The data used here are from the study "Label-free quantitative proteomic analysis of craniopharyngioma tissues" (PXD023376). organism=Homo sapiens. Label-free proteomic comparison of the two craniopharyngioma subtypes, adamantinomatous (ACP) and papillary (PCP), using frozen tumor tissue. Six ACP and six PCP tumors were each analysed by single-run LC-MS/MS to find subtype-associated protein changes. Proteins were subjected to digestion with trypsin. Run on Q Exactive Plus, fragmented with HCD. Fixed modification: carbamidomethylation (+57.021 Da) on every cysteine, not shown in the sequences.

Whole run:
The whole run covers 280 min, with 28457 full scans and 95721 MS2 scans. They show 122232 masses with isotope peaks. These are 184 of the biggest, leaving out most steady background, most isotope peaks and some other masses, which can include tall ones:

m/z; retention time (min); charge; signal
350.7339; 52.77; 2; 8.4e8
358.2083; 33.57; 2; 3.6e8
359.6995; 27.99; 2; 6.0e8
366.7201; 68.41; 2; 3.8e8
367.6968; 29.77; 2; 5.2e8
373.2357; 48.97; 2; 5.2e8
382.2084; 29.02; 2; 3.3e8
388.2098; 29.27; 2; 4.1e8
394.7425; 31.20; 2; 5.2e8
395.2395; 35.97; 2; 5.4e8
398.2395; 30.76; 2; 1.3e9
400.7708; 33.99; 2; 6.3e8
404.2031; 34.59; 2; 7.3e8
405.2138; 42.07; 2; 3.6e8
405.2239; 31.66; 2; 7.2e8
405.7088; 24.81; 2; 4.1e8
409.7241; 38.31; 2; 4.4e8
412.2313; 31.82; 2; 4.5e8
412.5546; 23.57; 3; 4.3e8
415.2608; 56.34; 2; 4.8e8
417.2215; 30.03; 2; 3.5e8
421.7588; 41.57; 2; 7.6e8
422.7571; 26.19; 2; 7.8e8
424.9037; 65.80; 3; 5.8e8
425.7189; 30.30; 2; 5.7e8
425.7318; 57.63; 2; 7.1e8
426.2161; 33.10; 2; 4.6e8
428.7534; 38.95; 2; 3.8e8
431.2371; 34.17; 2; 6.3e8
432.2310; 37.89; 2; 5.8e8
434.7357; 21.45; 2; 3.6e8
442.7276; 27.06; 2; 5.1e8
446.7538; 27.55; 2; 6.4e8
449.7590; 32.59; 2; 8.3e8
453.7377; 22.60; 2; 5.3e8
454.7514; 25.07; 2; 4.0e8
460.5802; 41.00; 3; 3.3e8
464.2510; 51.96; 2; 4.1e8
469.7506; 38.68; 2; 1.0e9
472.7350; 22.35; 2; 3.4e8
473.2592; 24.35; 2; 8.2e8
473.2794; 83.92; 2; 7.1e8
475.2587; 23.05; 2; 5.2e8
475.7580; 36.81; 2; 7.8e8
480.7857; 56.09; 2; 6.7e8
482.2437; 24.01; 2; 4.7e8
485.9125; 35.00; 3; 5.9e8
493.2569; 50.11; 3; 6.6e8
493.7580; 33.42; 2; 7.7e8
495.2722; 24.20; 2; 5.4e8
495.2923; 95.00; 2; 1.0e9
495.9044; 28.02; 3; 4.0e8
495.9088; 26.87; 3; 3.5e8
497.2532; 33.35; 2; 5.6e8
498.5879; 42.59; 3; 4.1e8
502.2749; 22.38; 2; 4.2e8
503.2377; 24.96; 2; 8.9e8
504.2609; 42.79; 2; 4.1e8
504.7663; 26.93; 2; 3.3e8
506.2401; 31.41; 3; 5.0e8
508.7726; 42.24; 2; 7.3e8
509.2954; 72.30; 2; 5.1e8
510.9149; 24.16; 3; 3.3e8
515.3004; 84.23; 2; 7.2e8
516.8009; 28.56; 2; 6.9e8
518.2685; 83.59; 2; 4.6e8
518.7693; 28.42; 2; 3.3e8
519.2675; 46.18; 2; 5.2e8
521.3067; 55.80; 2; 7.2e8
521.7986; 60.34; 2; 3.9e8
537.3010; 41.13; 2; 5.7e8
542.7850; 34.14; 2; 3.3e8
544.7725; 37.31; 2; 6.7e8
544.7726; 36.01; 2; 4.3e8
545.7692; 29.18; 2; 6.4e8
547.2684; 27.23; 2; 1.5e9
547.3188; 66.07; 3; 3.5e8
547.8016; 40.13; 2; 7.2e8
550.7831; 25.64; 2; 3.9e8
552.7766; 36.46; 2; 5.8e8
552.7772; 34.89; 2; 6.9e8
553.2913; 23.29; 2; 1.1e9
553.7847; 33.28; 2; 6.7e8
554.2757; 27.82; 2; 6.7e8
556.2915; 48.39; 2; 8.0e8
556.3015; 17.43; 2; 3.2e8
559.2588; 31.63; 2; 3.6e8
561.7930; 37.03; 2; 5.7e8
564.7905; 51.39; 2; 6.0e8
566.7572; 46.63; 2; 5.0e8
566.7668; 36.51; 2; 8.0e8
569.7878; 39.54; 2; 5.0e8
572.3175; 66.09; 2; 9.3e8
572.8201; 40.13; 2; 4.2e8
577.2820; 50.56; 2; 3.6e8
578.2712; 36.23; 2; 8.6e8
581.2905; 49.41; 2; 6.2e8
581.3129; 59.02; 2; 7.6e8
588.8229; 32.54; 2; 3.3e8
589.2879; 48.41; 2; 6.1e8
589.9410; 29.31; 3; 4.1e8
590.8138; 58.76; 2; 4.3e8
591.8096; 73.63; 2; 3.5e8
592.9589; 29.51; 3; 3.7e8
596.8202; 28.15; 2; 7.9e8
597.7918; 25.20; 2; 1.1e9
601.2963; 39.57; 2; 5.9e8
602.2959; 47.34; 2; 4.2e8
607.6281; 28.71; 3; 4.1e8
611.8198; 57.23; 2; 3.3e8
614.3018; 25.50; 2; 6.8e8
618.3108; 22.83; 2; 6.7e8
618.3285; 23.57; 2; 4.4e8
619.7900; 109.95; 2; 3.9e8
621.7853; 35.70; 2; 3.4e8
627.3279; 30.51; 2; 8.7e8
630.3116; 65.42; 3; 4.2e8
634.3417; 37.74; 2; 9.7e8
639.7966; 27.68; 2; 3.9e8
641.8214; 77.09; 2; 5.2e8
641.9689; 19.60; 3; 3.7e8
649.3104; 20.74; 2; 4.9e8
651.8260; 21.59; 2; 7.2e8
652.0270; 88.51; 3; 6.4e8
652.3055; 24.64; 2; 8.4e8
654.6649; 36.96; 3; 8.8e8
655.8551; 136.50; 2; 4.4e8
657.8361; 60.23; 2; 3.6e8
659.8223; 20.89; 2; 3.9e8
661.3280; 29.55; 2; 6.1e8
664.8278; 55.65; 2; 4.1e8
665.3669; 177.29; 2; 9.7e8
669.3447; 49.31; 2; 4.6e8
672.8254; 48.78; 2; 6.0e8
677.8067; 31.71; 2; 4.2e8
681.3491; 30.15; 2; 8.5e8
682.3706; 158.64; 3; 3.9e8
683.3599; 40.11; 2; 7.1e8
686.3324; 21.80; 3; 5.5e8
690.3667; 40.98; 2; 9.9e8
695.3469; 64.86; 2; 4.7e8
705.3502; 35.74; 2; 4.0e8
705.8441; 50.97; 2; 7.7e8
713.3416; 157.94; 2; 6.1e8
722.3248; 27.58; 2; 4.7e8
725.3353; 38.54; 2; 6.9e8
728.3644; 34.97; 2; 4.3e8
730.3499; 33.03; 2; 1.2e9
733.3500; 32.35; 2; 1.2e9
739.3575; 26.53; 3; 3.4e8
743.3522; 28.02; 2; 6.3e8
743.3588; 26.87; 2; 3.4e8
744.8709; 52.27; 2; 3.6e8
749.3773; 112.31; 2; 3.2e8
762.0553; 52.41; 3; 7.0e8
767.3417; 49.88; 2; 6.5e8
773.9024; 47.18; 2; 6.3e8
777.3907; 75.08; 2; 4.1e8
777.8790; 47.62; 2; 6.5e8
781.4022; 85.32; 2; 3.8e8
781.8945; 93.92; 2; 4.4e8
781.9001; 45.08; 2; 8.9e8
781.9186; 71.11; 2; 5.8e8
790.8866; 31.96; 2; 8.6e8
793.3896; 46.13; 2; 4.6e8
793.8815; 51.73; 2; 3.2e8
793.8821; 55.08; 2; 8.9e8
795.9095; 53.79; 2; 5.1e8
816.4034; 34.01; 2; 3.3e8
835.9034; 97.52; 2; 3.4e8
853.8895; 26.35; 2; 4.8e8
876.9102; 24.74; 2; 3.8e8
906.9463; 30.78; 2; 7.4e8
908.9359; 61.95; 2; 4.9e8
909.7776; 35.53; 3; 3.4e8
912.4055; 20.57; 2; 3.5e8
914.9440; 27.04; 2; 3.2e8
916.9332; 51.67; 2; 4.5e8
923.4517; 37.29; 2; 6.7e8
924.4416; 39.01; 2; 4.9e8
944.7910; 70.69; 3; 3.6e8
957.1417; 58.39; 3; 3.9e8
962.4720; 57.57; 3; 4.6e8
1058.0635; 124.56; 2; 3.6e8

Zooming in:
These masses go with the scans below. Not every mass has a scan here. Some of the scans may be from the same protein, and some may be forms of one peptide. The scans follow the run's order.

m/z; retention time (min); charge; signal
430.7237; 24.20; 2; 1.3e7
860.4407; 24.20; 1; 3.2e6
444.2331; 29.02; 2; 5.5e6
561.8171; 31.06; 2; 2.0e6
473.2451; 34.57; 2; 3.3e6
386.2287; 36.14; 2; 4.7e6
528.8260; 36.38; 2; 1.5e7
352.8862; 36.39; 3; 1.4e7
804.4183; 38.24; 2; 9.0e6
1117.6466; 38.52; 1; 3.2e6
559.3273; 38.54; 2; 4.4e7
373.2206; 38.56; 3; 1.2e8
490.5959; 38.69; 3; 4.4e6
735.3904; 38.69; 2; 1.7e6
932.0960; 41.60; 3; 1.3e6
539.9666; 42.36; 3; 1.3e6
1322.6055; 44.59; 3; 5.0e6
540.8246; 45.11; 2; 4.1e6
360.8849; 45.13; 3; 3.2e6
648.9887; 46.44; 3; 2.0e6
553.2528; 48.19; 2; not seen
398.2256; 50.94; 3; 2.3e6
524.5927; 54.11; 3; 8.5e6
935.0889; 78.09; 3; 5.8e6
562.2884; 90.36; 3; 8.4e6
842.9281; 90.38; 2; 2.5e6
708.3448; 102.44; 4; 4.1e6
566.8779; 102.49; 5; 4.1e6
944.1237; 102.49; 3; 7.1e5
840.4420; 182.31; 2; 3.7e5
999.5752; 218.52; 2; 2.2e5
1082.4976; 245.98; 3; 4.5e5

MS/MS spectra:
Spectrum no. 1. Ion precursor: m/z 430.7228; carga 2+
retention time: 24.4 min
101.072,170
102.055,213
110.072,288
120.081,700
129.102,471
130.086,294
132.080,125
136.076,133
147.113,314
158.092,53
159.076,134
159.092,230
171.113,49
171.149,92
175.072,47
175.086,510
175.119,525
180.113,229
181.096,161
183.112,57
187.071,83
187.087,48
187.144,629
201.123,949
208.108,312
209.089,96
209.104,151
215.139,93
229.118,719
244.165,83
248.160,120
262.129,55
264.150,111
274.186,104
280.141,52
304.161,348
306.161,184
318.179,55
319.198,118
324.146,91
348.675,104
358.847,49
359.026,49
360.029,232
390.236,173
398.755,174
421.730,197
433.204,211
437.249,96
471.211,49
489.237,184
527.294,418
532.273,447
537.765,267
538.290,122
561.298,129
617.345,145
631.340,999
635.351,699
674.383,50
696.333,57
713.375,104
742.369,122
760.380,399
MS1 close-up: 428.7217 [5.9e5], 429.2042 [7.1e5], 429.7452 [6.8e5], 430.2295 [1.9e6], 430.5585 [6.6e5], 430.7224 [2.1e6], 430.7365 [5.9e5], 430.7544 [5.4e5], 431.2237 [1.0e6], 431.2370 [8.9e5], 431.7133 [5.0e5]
Best candidate: FWHAATK, 99%
Explained peaks:
147.113 y1
248.160 y2
319.198 y3
390.236 y4
527.294 y5
264.150 y5++
713.375 y6
471.211 b3
129.102 y1-H2O
130.086 y1-NH3
348.675 y6-NH3++
306.161 a2
280.141 int HAA
110.072 imm. H
120.081 imm. F
159.092 imm. W

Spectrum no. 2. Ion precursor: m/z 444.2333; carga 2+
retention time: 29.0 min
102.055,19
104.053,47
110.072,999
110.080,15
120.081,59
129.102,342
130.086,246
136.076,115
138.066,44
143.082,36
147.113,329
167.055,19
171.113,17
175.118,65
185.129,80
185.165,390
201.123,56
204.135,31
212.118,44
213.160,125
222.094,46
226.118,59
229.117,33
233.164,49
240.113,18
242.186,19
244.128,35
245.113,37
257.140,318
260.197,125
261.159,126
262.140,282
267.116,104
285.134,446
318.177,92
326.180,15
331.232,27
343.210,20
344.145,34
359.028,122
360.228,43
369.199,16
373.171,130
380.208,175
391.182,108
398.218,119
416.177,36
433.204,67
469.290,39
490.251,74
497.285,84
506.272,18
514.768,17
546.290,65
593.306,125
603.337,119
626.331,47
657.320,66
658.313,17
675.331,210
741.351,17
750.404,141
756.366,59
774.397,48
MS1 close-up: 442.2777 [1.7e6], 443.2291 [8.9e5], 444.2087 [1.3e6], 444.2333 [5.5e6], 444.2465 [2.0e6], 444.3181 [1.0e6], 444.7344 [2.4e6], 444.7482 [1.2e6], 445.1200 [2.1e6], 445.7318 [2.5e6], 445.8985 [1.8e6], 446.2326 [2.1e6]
Best candidate: HFLVEDK, 99%
Explained peaks:
147.113 y1
262.140 y2
391.182 y3
490.251 y4
603.337 y5
750.404 y6
285.134 b2
398.218 b3
497.285 b4
626.331 b5
741.351 b6
129.102 y1-H2O
130.086 y1-NH3
244.128 y2-H2O
245.113 y2-NH3
373.171 y3-H2O
380.208 b3-H2O
257.140 a2
469.290 a4
185.165 int LV-CO
201.123 int VE-CO
213.160 int LV
229.117 int VE
233.164 int FL-CO
261.159 int FL
344.145 int VED
360.228 int FLV
102.055 imm. E
110.072 imm. H
120.081 imm. F

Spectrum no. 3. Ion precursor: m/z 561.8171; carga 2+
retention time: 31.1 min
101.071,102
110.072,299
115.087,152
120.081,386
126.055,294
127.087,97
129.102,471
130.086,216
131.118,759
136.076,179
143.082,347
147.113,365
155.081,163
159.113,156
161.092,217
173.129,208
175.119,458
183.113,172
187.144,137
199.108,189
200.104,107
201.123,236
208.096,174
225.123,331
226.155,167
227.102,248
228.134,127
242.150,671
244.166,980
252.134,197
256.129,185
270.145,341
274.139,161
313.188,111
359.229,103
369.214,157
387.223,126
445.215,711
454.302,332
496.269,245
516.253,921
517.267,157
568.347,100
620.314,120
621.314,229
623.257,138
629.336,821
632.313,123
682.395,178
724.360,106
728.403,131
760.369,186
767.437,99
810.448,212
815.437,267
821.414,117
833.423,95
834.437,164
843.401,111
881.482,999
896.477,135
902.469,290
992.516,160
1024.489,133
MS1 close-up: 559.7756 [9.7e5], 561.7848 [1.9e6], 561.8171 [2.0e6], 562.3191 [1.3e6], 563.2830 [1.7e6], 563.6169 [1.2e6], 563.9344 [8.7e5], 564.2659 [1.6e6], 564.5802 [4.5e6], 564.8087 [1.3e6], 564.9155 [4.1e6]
Best candidate: LQAQNNPLPK, 99%
Explained peaks:
147.113 y1
244.166 y2
454.302 y4
568.347 y5
682.395 y6
810.448 y7
881.482 y8
242.150 b2
313.188 b3
129.102 y1-H2O
130.086 y1-NH3
226.155 y2-H2O
992.516 y9-NH3
225.123 b2-NH3
101.071 imm. Q

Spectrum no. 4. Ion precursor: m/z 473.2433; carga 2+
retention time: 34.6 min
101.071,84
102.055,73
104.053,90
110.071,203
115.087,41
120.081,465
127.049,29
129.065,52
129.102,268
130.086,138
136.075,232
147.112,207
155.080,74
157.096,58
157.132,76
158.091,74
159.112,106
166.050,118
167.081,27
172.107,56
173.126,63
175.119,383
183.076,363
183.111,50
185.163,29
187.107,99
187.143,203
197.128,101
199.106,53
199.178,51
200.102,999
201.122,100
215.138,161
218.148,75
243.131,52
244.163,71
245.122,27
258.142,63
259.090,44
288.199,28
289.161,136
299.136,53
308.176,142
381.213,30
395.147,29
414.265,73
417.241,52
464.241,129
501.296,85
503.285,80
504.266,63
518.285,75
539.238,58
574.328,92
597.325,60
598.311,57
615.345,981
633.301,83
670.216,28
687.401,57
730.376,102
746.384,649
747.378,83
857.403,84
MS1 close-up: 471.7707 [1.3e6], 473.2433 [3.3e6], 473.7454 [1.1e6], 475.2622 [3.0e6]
Best candidate: AQMPTIER, 99%
Explained peaks:
175.119 y1
417.241 y3
615.345 y5
308.176 y5++
746.384 y6
200.102 b2
158.091 y1-NH3
183.076 b2-NH3
172.107 a2
464.241 precursor-H2O++
187.143 int TI-CO
197.128 int TI-H2O
199.106 int PT
215.138 int TI
101.071 imm. Q
102.055 imm. E
104.053 imm. M

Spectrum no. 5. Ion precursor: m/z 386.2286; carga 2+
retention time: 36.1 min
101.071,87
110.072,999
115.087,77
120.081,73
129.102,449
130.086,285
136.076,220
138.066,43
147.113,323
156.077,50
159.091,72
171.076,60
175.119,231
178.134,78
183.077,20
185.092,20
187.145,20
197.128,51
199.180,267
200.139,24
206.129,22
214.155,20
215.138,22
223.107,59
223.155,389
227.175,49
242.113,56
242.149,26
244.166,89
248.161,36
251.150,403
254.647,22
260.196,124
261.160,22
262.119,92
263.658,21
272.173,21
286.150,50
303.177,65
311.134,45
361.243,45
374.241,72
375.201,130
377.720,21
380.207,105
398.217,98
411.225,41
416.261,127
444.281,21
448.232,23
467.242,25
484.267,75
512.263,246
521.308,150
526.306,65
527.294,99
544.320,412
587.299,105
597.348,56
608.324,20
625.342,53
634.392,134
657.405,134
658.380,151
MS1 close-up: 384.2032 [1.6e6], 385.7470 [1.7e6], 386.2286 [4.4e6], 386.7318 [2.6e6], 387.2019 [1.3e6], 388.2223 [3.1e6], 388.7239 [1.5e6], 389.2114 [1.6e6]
Best candidate: GPRSNLK, 30%; GAP[+15.9949]RNLK, 5%
Explained peaks, assuming the first:
147.113 y1
260.196 y2
374.241 y3
398.217 b4
512.263 b5
625.342 b6
129.102 y1-H2O
130.086 y1-NH3
380.207 b4-H2O
608.324 b6-NH3
484.267 a5
597.348 a6
377.720 precursor-NH3++

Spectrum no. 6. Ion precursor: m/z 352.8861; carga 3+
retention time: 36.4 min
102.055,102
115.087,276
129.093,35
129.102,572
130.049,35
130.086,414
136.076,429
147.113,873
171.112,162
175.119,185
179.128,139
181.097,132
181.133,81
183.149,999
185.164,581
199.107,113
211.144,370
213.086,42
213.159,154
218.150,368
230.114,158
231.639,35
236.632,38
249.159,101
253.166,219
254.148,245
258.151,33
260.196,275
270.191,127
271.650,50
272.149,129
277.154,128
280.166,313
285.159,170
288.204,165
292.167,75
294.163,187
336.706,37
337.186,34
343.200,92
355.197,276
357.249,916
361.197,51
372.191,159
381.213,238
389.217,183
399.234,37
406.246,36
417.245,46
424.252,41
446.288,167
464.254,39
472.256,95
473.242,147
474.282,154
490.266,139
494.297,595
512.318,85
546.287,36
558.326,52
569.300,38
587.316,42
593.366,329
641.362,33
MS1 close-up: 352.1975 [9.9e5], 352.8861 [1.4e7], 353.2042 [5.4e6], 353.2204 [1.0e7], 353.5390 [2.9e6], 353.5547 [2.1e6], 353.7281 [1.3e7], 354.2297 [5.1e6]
Best candidate: YKPTPIPIK, 99%
Explained peaks:
147.113 y1
260.196 y2
357.249 y3
179.128 y3++
292.167 b2
389.217 b3
490.266 b4
587.316 b5
294.163 b5++
399.234 b7++
129.102 y1-H2O
130.086 y1-NH3
372.191 b3-NH3
472.256 b4-H2O
473.242 b4-NH3
236.632 b4-H2O++
285.159 b5-H2O++
424.252 int KPTP
136.076 imm. Y

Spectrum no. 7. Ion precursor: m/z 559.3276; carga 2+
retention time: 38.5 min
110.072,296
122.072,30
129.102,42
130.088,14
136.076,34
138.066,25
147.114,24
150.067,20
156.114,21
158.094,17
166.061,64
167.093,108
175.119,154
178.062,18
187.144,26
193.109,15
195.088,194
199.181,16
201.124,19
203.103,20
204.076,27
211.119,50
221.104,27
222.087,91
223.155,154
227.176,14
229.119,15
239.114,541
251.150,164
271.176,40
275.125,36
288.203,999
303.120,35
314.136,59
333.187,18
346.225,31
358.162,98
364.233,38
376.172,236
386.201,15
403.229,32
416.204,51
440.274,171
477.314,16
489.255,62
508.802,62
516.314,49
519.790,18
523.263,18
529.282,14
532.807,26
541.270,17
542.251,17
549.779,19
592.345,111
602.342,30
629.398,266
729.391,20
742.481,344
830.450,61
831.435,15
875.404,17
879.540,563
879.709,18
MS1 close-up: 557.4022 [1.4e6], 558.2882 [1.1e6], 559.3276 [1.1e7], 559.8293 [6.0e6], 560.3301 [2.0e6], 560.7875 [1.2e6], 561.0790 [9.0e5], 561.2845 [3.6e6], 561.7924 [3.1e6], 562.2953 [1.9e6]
Best candidate: THHILIDLR, 99%
Explained peaks:
175.119 y1
288.203 y2
403.229 y3
516.314 y4
629.398 y5
742.481 y6
879.540 y7
440.274 y7++
508.802 y8++
239.114 b2
376.172 b3
489.255 b4
602.342 b5
830.450 b7
158.094 y1-NH3
271.176 y2-NH3
386.201 y3-NH3
221.104 b2-H2O
358.162 b3-H2O
211.119 a2
199.181 int IL-CO
201.124 int ID-CO
223.155 int HI-CO
227.176 int IL
229.119 int ID
251.150 int HI
275.125 int HH
364.233 int HIL
477.314 int HILI
110.072 imm. H

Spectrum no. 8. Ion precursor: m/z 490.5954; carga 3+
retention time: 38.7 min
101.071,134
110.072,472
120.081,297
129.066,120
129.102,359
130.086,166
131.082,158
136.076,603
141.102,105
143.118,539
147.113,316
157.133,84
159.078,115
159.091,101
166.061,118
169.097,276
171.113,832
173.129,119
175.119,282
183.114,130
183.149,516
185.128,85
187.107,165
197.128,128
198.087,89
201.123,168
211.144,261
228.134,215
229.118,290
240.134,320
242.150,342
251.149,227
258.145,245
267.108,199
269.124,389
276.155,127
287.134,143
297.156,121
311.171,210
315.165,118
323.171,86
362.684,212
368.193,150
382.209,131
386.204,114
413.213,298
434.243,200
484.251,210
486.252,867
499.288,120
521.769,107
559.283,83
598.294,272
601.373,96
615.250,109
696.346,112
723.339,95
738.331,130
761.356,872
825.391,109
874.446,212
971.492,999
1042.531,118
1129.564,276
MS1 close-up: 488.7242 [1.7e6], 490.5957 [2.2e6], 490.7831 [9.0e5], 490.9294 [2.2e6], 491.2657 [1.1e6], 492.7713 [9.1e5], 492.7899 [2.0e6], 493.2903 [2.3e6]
Best candidate: IGAVSAPIYNAHEK, 99%
Explained peaks:
147.113 y1
276.155 y2
413.213 y3
484.251 y4
598.294 y5
761.356 y6
874.446 y7
971.492 y8
486.252 y8++
1042.531 y9
521.769 y9++
1129.564 y10
171.113 b2
242.150 b3
499.288 b6
129.102 y1-H2O
130.086 y1-NH3
258.145 y2-H2O
143.118 a2
101.071 int GA-CO
129.066 int GA
131.082 int SA-CO
141.102 int AP-CO
159.078 int SA
169.097 int AP
183.149 int PI-CO
187.107 int VS
211.144 int PI
228.134 int GAV
267.108 int HE
315.165 int GAVS
696.346 int PIYNAH
110.072 imm. H
136.076 imm. Y

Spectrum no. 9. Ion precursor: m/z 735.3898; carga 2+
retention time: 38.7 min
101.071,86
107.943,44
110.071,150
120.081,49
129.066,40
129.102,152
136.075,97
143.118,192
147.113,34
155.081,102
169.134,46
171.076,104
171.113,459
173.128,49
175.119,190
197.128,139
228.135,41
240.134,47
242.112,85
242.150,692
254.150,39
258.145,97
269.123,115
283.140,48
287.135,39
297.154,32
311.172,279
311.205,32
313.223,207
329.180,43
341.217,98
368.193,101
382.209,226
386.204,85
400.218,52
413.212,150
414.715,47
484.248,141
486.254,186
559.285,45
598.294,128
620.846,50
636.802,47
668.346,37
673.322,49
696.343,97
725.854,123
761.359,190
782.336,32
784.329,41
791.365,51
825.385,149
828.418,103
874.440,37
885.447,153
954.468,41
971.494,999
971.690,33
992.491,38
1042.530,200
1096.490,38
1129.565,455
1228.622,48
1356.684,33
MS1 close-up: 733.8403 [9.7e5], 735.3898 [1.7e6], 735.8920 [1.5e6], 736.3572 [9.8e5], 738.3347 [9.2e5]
The same neutral mass as scan 8, in a different charge state and at about the same time. Recurring here: that scan's y4, y5, y6, y7, y8, y8++, y9 and y10.
Best candidate: IGAVSAPIYNAHEK, 99%
Explained peaks:
147.113 y1
413.212 y3
484.248 y4
598.294 y5
761.359 y6
874.440 y7
971.494 y8
486.254 y8++
1042.530 y9
1129.565 y10
1228.622 y11
1356.684 y13
171.113 b2
242.150 b3
341.217 b4
129.102 y1-H2O
258.145 y2-H2O
954.468 y8-NH3
143.118 a2
313.223 a4
101.071 int GA-CO
129.066 int GA
228.135 int GAV
329.180 int AVSA
559.285 int PIYNA
696.343 int PIYNAH
110.071 imm. H
136.075 imm. Y

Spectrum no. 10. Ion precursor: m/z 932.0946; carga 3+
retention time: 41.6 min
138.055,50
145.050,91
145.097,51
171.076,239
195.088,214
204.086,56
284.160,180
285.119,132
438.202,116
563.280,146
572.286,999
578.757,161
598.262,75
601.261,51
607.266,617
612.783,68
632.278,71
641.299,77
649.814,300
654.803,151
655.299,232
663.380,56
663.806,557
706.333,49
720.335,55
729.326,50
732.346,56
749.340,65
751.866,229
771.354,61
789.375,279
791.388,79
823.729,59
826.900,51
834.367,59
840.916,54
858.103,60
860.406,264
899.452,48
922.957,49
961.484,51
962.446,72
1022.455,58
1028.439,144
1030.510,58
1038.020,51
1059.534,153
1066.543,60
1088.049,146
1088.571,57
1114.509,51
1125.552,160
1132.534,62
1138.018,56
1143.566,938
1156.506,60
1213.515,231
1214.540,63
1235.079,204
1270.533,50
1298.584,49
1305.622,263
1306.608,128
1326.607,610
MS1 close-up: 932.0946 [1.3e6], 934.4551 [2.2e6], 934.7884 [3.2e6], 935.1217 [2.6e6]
Best candidate: no peptide assigned

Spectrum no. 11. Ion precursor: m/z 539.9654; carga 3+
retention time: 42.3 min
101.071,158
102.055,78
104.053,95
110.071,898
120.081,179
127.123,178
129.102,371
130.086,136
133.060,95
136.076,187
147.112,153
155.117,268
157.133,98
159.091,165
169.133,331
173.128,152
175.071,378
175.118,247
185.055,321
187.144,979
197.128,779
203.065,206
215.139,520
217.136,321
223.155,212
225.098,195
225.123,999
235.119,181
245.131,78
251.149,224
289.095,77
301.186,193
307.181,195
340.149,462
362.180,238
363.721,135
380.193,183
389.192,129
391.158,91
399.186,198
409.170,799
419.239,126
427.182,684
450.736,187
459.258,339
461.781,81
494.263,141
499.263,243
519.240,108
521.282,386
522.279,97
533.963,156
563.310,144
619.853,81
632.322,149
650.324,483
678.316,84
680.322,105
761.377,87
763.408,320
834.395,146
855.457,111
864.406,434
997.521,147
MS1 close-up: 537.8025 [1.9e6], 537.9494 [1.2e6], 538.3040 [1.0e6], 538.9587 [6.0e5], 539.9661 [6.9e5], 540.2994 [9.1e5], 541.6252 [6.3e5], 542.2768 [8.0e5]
Best candidate: ELHLKPHLEGAAFR, 99%
Explained peaks:
175.118 y1
521.282 y5
650.324 y6
763.408 y7
450.736 y8++
997.521 y9
499.263 y9++
563.310 y10++
619.853 y11++
459.258 y12+++
380.193 b3
225.123 b2-H2O
362.180 b3-H2O
419.239 b7-H2O++
102.055 a1
215.139 a2
533.963 precursor-H2O+++
110.071 imm. H
120.081 imm. F

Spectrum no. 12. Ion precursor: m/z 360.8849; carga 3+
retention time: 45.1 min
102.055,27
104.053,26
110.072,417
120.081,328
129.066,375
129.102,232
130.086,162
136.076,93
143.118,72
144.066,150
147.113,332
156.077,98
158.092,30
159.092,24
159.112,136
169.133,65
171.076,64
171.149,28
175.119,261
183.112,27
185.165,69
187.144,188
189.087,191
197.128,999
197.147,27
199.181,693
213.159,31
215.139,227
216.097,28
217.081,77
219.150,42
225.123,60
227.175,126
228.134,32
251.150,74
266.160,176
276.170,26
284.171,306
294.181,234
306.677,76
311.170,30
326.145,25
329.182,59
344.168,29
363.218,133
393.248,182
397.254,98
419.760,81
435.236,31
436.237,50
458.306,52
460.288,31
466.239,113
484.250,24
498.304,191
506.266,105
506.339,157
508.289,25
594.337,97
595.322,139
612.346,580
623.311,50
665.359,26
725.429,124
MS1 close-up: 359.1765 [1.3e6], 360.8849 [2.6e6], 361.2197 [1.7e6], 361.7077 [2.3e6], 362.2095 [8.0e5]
Best candidate: EILINTLHK, 99%
Explained peaks:
147.113 y1
284.171 y2
397.254 y3
498.304 y4
612.346 y5
306.677 y5++
725.429 y6
363.218 y6++
419.760 y7++
129.102 y1-H2O
130.086 y1-NH3
266.160 y2-H2O
594.337 y5-H2O
595.322 y5-NH3
225.123 b2-H2O
102.055 a1
215.139 a2
311.170 int INT-H2O
329.182 int INT
466.239 int NTLH
110.072 imm. H

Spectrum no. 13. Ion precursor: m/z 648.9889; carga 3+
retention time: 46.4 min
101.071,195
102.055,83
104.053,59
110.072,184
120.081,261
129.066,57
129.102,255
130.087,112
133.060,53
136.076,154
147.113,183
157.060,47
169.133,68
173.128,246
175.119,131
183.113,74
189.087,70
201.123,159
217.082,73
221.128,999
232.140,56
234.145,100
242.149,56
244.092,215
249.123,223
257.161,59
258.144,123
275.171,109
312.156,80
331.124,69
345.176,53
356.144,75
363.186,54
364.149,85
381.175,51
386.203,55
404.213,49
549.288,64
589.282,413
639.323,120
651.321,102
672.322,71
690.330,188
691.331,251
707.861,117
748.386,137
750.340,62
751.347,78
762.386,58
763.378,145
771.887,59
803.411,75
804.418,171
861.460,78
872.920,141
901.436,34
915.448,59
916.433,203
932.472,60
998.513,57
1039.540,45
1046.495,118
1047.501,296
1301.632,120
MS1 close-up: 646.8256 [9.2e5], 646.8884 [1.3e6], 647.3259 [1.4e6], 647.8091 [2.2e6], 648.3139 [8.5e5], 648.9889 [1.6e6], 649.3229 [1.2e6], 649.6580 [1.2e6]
Best candidate: ISSDQLSSEHLSSAVEQK, 99%
Explained peaks:
147.113 y1
275.171 y2
404.213 y3
748.386 y7
861.460 y8
998.513 y9
1301.632 y12
651.321 y12++
707.861 y13++
771.887 y14++
872.920 y16++
916.433 y17++
201.123 b2
129.102 y1-H2O
130.087 y1-NH3
257.161 y2-H2O
258.144 y2-NH3
386.203 y3-H2O
763.378 y14-NH3++
183.113 b2-H2O
173.128 a2
331.124 int SDQ
345.176 int SSAV
101.071 imm. Q
102.055 imm. E
110.072 imm. H
Likely interfering peptide: TFDQLTPEESK, charge 2, m/z 647.81; its peaks: y2 234.145, b2 249.123, y3 363.186, b3 364.149, y5 589.282, y6 690.330, y7 803.411, y9 1046.495

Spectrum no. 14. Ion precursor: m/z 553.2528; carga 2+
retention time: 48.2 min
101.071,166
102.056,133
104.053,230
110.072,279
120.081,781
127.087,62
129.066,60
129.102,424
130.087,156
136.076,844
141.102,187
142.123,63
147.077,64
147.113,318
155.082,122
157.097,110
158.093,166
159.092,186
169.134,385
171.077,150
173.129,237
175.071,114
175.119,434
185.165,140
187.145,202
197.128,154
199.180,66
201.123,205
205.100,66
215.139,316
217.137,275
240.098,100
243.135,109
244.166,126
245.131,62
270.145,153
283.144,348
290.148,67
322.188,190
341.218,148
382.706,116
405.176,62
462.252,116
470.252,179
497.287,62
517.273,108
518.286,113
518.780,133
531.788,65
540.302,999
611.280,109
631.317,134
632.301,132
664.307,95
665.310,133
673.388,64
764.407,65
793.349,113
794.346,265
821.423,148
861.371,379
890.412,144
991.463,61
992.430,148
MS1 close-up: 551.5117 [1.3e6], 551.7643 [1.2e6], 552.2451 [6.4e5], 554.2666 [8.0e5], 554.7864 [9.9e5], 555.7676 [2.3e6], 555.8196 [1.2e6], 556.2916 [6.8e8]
Best candidate: IMSYSSDFR, 98%
Explained peaks:
175.119 y1
322.188 y2
611.280 y5
861.371 y7
992.430 y8
245.131 b2
158.093 y1-NH3
217.137 a2
104.053 imm. M
120.081 imm. F
136.076 imm. Y

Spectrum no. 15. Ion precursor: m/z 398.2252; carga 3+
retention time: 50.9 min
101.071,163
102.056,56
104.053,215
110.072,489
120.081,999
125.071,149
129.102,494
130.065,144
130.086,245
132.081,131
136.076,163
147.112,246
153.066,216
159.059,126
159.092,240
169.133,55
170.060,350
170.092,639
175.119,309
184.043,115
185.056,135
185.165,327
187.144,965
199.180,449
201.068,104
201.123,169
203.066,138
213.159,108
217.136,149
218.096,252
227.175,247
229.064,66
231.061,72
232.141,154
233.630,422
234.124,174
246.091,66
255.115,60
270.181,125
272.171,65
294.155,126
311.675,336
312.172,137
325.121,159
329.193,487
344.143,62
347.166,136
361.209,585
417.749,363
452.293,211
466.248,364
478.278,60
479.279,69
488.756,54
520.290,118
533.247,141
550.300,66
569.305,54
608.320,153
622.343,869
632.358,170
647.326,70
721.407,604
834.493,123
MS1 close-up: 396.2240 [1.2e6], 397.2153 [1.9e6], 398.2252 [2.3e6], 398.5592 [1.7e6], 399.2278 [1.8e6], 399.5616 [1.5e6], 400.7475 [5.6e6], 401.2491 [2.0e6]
Best candidate: MNILFLQWK, 80%
Explained peaks:
147.112 y1
721.407 y5
361.209 y5++
834.493 y6
417.749 y6++
246.091 b2
129.102 y1-H2O
130.086 y1-NH3
229.064 b2-NH3
218.096 a2
101.071 imm. Q
104.053 imm. M
120.081 imm. F
159.092 imm. W

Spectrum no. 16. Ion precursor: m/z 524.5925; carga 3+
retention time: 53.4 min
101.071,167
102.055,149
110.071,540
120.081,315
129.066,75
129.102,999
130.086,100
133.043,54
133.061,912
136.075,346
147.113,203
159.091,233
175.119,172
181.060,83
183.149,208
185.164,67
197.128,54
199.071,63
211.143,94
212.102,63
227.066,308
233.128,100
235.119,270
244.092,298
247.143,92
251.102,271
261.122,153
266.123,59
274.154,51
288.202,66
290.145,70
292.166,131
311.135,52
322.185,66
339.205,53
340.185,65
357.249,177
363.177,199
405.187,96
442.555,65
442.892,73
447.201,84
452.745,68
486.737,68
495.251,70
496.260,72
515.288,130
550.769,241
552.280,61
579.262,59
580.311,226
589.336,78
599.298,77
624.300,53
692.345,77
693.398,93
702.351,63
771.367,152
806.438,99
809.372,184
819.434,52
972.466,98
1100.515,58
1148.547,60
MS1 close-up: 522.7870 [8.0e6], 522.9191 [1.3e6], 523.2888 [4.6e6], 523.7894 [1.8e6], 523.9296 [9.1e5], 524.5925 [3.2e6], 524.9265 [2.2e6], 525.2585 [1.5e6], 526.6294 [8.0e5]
Best candidate: KYPYWPHQPIEN, 99%
Explained peaks:
133.061 y1
292.166 b2
552.280 b4
972.466 b7
486.737 b7++
1100.515 b8
550.769 b8++
599.298 b9++
244.092 y2-H2O
274.154 b2-H2O
339.205 int QPI
340.185 int PIE
363.177 int PHQ
447.201 int PYW
702.351 int PHQPIE
809.372 int PYWPHQ
101.071 imm. Q
102.055 imm. E
110.071 imm. H
136.075 imm. Y
159.091 imm. W

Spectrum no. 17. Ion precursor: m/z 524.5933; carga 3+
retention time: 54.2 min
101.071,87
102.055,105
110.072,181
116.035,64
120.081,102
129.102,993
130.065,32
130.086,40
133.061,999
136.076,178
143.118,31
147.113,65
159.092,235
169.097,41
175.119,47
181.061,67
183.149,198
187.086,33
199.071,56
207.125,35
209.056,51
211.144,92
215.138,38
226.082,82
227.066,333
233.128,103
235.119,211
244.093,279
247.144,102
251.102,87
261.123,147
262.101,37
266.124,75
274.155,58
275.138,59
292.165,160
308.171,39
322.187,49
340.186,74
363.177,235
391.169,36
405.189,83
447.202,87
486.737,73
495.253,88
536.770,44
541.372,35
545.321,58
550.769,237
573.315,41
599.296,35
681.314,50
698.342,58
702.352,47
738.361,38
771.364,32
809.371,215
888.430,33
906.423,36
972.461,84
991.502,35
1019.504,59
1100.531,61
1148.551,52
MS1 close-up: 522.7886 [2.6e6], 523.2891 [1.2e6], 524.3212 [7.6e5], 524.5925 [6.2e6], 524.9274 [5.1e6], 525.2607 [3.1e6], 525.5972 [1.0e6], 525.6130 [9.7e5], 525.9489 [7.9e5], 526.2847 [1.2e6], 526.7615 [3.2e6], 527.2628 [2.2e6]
Same precursor as scan 16. The peaks in common include that scan's b2, b7++, b8, b8++, b9++ and y1.
Best candidate: KYPYWPHQPIEN, 99%
Explained peaks:
133.061 y1
262.101 y2
292.165 b2
738.361 b5
486.737 b7++
1100.531 b8
550.769 b8++
599.296 b9++
116.035 y1-NH3
244.093 y2-H2O
274.155 b2-H2O
275.138 b2-NH3
340.186 int PIE
363.177 int PHQ
447.202 int PYW
573.315 int PHQPI
681.314 int PYWPH
702.352 int PHQPIE
809.371 int PYWPHQ
101.071 imm. Q
102.055 imm. E
110.072 imm. H
136.076 imm. Y
159.092 imm. W

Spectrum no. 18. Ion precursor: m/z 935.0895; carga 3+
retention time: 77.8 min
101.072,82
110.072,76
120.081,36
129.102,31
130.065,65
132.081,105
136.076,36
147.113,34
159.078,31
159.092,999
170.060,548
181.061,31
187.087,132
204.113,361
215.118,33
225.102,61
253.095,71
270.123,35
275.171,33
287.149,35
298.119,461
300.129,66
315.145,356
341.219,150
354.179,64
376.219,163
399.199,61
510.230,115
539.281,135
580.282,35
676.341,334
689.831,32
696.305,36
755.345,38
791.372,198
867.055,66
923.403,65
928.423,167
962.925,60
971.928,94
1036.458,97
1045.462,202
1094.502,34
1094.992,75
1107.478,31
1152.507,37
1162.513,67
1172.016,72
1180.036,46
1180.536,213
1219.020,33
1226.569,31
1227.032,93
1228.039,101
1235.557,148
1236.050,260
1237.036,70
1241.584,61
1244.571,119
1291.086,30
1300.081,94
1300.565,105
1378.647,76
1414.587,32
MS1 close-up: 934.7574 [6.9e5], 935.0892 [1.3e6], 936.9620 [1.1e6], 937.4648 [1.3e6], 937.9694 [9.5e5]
Best candidate: WQEGNVFSCSVMHEALHN[+0.9840]HYTQK, 90%
Explained peaks:
147.113 y1
275.171 y2
376.219 y3
539.281 y4
676.341 y5
791.372 y6
928.423 y7
1241.584 y10
1378.647 y11
689.831 y11++
755.345 y12++
971.928 y16++
1045.462 y17++
1094.992 y18++
1180.536 y20++
315.145 b2
129.102 y1-H2O
962.925 y16-H2O++
1036.458 y17-H2O++
1172.016 y20-NH3++
1236.050 y21-H2O++
1300.081 y22-H2O++
1300.565 y22-NH3++
298.119 b2-NH3
696.305 b6-H2O
287.149 a2
101.072 imm. Q
110.072 imm. H
120.081 imm. F
136.076 imm. Y
159.092 imm. W

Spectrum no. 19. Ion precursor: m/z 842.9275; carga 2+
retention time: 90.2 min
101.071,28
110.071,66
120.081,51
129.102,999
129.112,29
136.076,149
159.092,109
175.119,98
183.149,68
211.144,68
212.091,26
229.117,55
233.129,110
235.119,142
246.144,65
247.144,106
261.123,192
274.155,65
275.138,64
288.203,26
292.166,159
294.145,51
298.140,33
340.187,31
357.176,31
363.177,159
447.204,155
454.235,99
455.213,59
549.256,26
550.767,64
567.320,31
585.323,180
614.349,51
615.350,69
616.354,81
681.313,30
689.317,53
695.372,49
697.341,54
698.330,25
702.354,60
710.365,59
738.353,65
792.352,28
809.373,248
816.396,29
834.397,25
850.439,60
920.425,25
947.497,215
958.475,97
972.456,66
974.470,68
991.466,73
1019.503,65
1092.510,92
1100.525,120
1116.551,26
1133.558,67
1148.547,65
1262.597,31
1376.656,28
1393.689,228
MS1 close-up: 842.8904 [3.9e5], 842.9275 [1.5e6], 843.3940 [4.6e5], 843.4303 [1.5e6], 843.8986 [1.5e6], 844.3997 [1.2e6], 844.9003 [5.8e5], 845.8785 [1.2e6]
Compared with scan 17, the neutral mass is about 113.08 Da heavier. Recurring here: that scan's b2, b5, b8 and b8++. Shifted by that mass: scan 17's y1 to 246.144 (y2 here).
Best candidate: KYPYWPHQPIENL, 99%
Explained peaks:
246.144 y2
585.323 y5
850.439 y7
947.497 y8
1133.558 y9
1393.689 y11
697.341 y11++
292.166 b2
738.353 b5
972.456 b7
1100.525 b8
550.767 b8++
229.117 y2-NH3
357.176 y3-H2O
567.320 y5-H2O
695.372 y6-H2O
1116.551 y9-NH3
1376.656 y11-NH3
274.155 b2-H2O
275.138 b2-NH3
710.365 a5
340.187 int PIE
363.177 int PHQ
447.204 int PYW
549.256 int WPHQ
681.313 int PYWPH
702.354 int PHQPIE
809.373 int PYWPHQ
101.071 imm. Q
110.071 imm. H
136.076 imm. Y
159.092 imm. W

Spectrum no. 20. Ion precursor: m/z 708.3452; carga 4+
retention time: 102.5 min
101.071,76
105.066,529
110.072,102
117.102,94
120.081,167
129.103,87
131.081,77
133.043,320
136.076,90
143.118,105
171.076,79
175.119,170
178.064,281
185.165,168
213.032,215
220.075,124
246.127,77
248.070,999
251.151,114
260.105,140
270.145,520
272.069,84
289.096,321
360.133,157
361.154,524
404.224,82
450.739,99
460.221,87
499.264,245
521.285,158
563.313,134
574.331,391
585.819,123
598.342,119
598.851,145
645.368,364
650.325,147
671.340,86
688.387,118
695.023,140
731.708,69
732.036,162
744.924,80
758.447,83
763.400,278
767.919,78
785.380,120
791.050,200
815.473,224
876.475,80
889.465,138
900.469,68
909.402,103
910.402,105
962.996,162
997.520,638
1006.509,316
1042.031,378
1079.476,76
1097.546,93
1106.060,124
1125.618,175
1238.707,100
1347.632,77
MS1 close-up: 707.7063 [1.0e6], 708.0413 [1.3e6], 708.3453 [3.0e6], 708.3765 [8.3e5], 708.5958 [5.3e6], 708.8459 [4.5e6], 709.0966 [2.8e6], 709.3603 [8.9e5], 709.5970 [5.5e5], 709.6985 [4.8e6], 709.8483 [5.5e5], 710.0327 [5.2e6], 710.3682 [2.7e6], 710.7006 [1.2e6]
Relative to scan 11, the neutral mass is about 1212.48 Da heavier. The peaks in common include that scan's y1, y5, y6, y8++, y9, y9++ and y10++.
Best candidate: SCLVCQASFCELHLKPHLEGAAFR, 99%
Explained peaks:
175.119 y1
521.285 y5
650.325 y6
900.469 y8
450.739 y8++
997.520 y9
499.264 y9++
1125.618 y10
563.313 y10++
1238.707 y11
688.387 y12++
744.924 y13++
889.465 y15++
962.996 y16++
1006.509 y17++
671.340 y17+++
1042.031 y18++
695.023 y18+++
1106.060 y19++
791.050 y20+++
248.070 b2
361.154 b3
460.221 b4
1097.546 y19-NH3++
220.075 a2
251.151 int LH
260.105 int VC
289.096 int CQ
360.133 int CQA
101.071 imm. Q
110.072 imm. H
120.081 imm. F
133.043 imm. C(cam)

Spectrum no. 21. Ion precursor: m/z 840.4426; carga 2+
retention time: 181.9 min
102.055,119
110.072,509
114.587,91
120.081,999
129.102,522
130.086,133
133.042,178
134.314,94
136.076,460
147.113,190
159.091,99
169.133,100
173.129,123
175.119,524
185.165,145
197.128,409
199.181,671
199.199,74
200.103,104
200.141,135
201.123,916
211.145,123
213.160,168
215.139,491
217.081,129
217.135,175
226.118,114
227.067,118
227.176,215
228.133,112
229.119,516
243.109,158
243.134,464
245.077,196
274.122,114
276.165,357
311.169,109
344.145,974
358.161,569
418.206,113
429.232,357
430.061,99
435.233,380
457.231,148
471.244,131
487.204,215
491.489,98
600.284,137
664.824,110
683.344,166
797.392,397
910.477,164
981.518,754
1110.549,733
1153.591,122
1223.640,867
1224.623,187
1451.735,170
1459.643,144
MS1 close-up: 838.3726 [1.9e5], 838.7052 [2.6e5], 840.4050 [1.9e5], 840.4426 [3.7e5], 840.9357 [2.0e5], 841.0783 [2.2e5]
Best candidate: VEDIIEAINTFPYR, 90%
Explained peaks:
175.119 y1
435.233 y3
683.344 y5
797.392 y6
910.477 y7
981.518 y8
1110.549 y9
1223.640 y10
1451.735 y12
229.119 b2
344.145 b3
457.231 b4
418.206 y3-NH3
201.123 a2
429.232 a4
199.181 int II-CO
200.141 int IN-CO
215.139 int IE-CO
217.081 int ED-CO
227.067 int ED-H2O
227.176 int II
228.133 int IN
243.134 int IE
245.077 int ED
358.161 int EDI
471.244 int EDII
102.055 imm. E
120.081 imm. F
136.076 imm. Y

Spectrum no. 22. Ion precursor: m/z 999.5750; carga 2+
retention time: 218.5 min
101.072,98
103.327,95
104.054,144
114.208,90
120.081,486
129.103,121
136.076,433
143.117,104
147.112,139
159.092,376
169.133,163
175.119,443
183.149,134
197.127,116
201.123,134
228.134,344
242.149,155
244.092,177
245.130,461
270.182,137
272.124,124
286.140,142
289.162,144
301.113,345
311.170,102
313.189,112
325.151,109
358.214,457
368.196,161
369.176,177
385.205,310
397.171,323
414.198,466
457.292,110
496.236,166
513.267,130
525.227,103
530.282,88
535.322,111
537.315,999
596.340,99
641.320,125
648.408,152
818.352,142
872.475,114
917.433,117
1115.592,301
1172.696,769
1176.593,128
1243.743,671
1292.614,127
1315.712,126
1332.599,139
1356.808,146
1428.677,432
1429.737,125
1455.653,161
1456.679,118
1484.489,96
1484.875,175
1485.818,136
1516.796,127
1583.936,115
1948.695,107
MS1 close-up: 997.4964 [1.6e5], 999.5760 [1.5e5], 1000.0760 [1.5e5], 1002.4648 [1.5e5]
Best candidate: QDGLVQIAPNLTVIQFIK with an M+1 precursor, 99%
Explained peaks:
147.112 y1
535.322 y4
648.408 y5
1172.696 y10
1243.743 y11
1356.808 y12
1484.875 y13
1583.936 y14
244.092 b2
301.113 b3
414.198 b4
513.267 b5
641.320 b6
129.103 y1-H2O
397.171 b4-NH3
496.236 b5-NH3
101.072 a1
270.182 int GLV
286.140 int DGL
385.205 int DGLV
120.081 imm. F

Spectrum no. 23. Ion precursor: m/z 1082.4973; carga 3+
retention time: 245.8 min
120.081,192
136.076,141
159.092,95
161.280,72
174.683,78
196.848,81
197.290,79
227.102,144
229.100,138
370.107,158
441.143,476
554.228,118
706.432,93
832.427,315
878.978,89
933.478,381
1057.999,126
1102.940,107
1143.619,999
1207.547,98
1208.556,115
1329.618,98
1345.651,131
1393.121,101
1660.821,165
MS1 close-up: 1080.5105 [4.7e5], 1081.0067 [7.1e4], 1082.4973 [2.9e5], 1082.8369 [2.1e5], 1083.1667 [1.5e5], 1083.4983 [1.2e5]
Best candidate: unassigned

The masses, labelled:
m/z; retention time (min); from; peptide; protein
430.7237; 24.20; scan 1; FWHAATK; RER1
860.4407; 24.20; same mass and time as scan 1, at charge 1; FWHAATK; RER1
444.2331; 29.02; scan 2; HFLVEDK; SEC24C
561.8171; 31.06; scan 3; LQAQNNPLPK; SLC25A40
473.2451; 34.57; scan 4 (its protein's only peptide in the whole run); AQMPTIER; CASP4 (or a close relative) (rests on one peptide)
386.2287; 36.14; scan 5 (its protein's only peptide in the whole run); GPRSNLK (only a guess); CARD10, if the peptide is right (rests on one peptide)
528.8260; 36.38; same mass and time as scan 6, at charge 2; YKPTPIPIK; DSG2
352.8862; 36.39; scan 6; YKPTPIPIK; DSG2
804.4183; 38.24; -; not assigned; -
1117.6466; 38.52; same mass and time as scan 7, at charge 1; THHILIDLR; TACSTD2
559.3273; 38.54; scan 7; THHILIDLR; TACSTD2
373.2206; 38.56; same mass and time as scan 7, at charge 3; THHILIDLR; TACSTD2
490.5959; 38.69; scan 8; IGAVSAPIYNAHEK; VWA8
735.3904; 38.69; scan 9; IGAVSAPIYNAHEK; VWA8
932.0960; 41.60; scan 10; not assigned; -
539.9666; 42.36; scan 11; ELHLKPHLEGAAFR; TRIM29
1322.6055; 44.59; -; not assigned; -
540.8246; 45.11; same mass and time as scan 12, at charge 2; EILINTLHK; VWA8
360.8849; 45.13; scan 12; EILINTLHK; VWA8
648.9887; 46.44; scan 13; ISSDQLSSEHLSSAVEQK; VWA8
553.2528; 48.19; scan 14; IMSYSSDFR; UBR1
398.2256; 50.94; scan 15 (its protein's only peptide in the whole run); MNILFLQWK (uncertain); MINDY1, if the peptide is right (rests on one peptide)
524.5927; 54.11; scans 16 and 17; KYPYWPHQPIEN; ATP5PD
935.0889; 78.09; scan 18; WQEGNVFSCSVMHEALHN[+0.9840]HYTQK; IGHG4
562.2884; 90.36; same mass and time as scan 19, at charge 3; KYPYWPHQPIENL; ATP5PD
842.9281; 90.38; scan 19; KYPYWPHQPIENL; ATP5PD
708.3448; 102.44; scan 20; SCLVCQASFCELHLKPHLEGAAFR; TRIM29
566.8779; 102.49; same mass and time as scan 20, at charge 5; SCLVCQASFCELHLKPHLEGAAFR; TRIM29
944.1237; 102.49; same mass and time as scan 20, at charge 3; SCLVCQASFCELHLKPHLEGAAFR; TRIM29
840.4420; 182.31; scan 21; VEDIIEAINTFPYR; COL12A1
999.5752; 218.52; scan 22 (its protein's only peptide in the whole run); QDGLVQIAPNLTVIQFIK with an M+1 precursor; SLCO2B1 (rests on one peptide)
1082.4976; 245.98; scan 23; not assigned; -

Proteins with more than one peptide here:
- Scans 8, 9, 12 and 13: 3 peptides of von Willebrand factor A domain-containing protein 8 (VWA8, A3KMH1). These scans cover residues 733-746, 1014-1022 and 1335-1352 of its 1905 residues.
- Scans 11 and 20: 2 peptides of Tripartite motif-containing protein 29 (TRIM29, Q14134). These scans cover residues 186-209 of its 588 residues.
- Scans 16, 17 and 19: 2 peptides of ATP synthase peripheral stalk subunit d, mitochondrial (ATP5PD, O75947). These scans cover residues 149-161 of its 161 residues.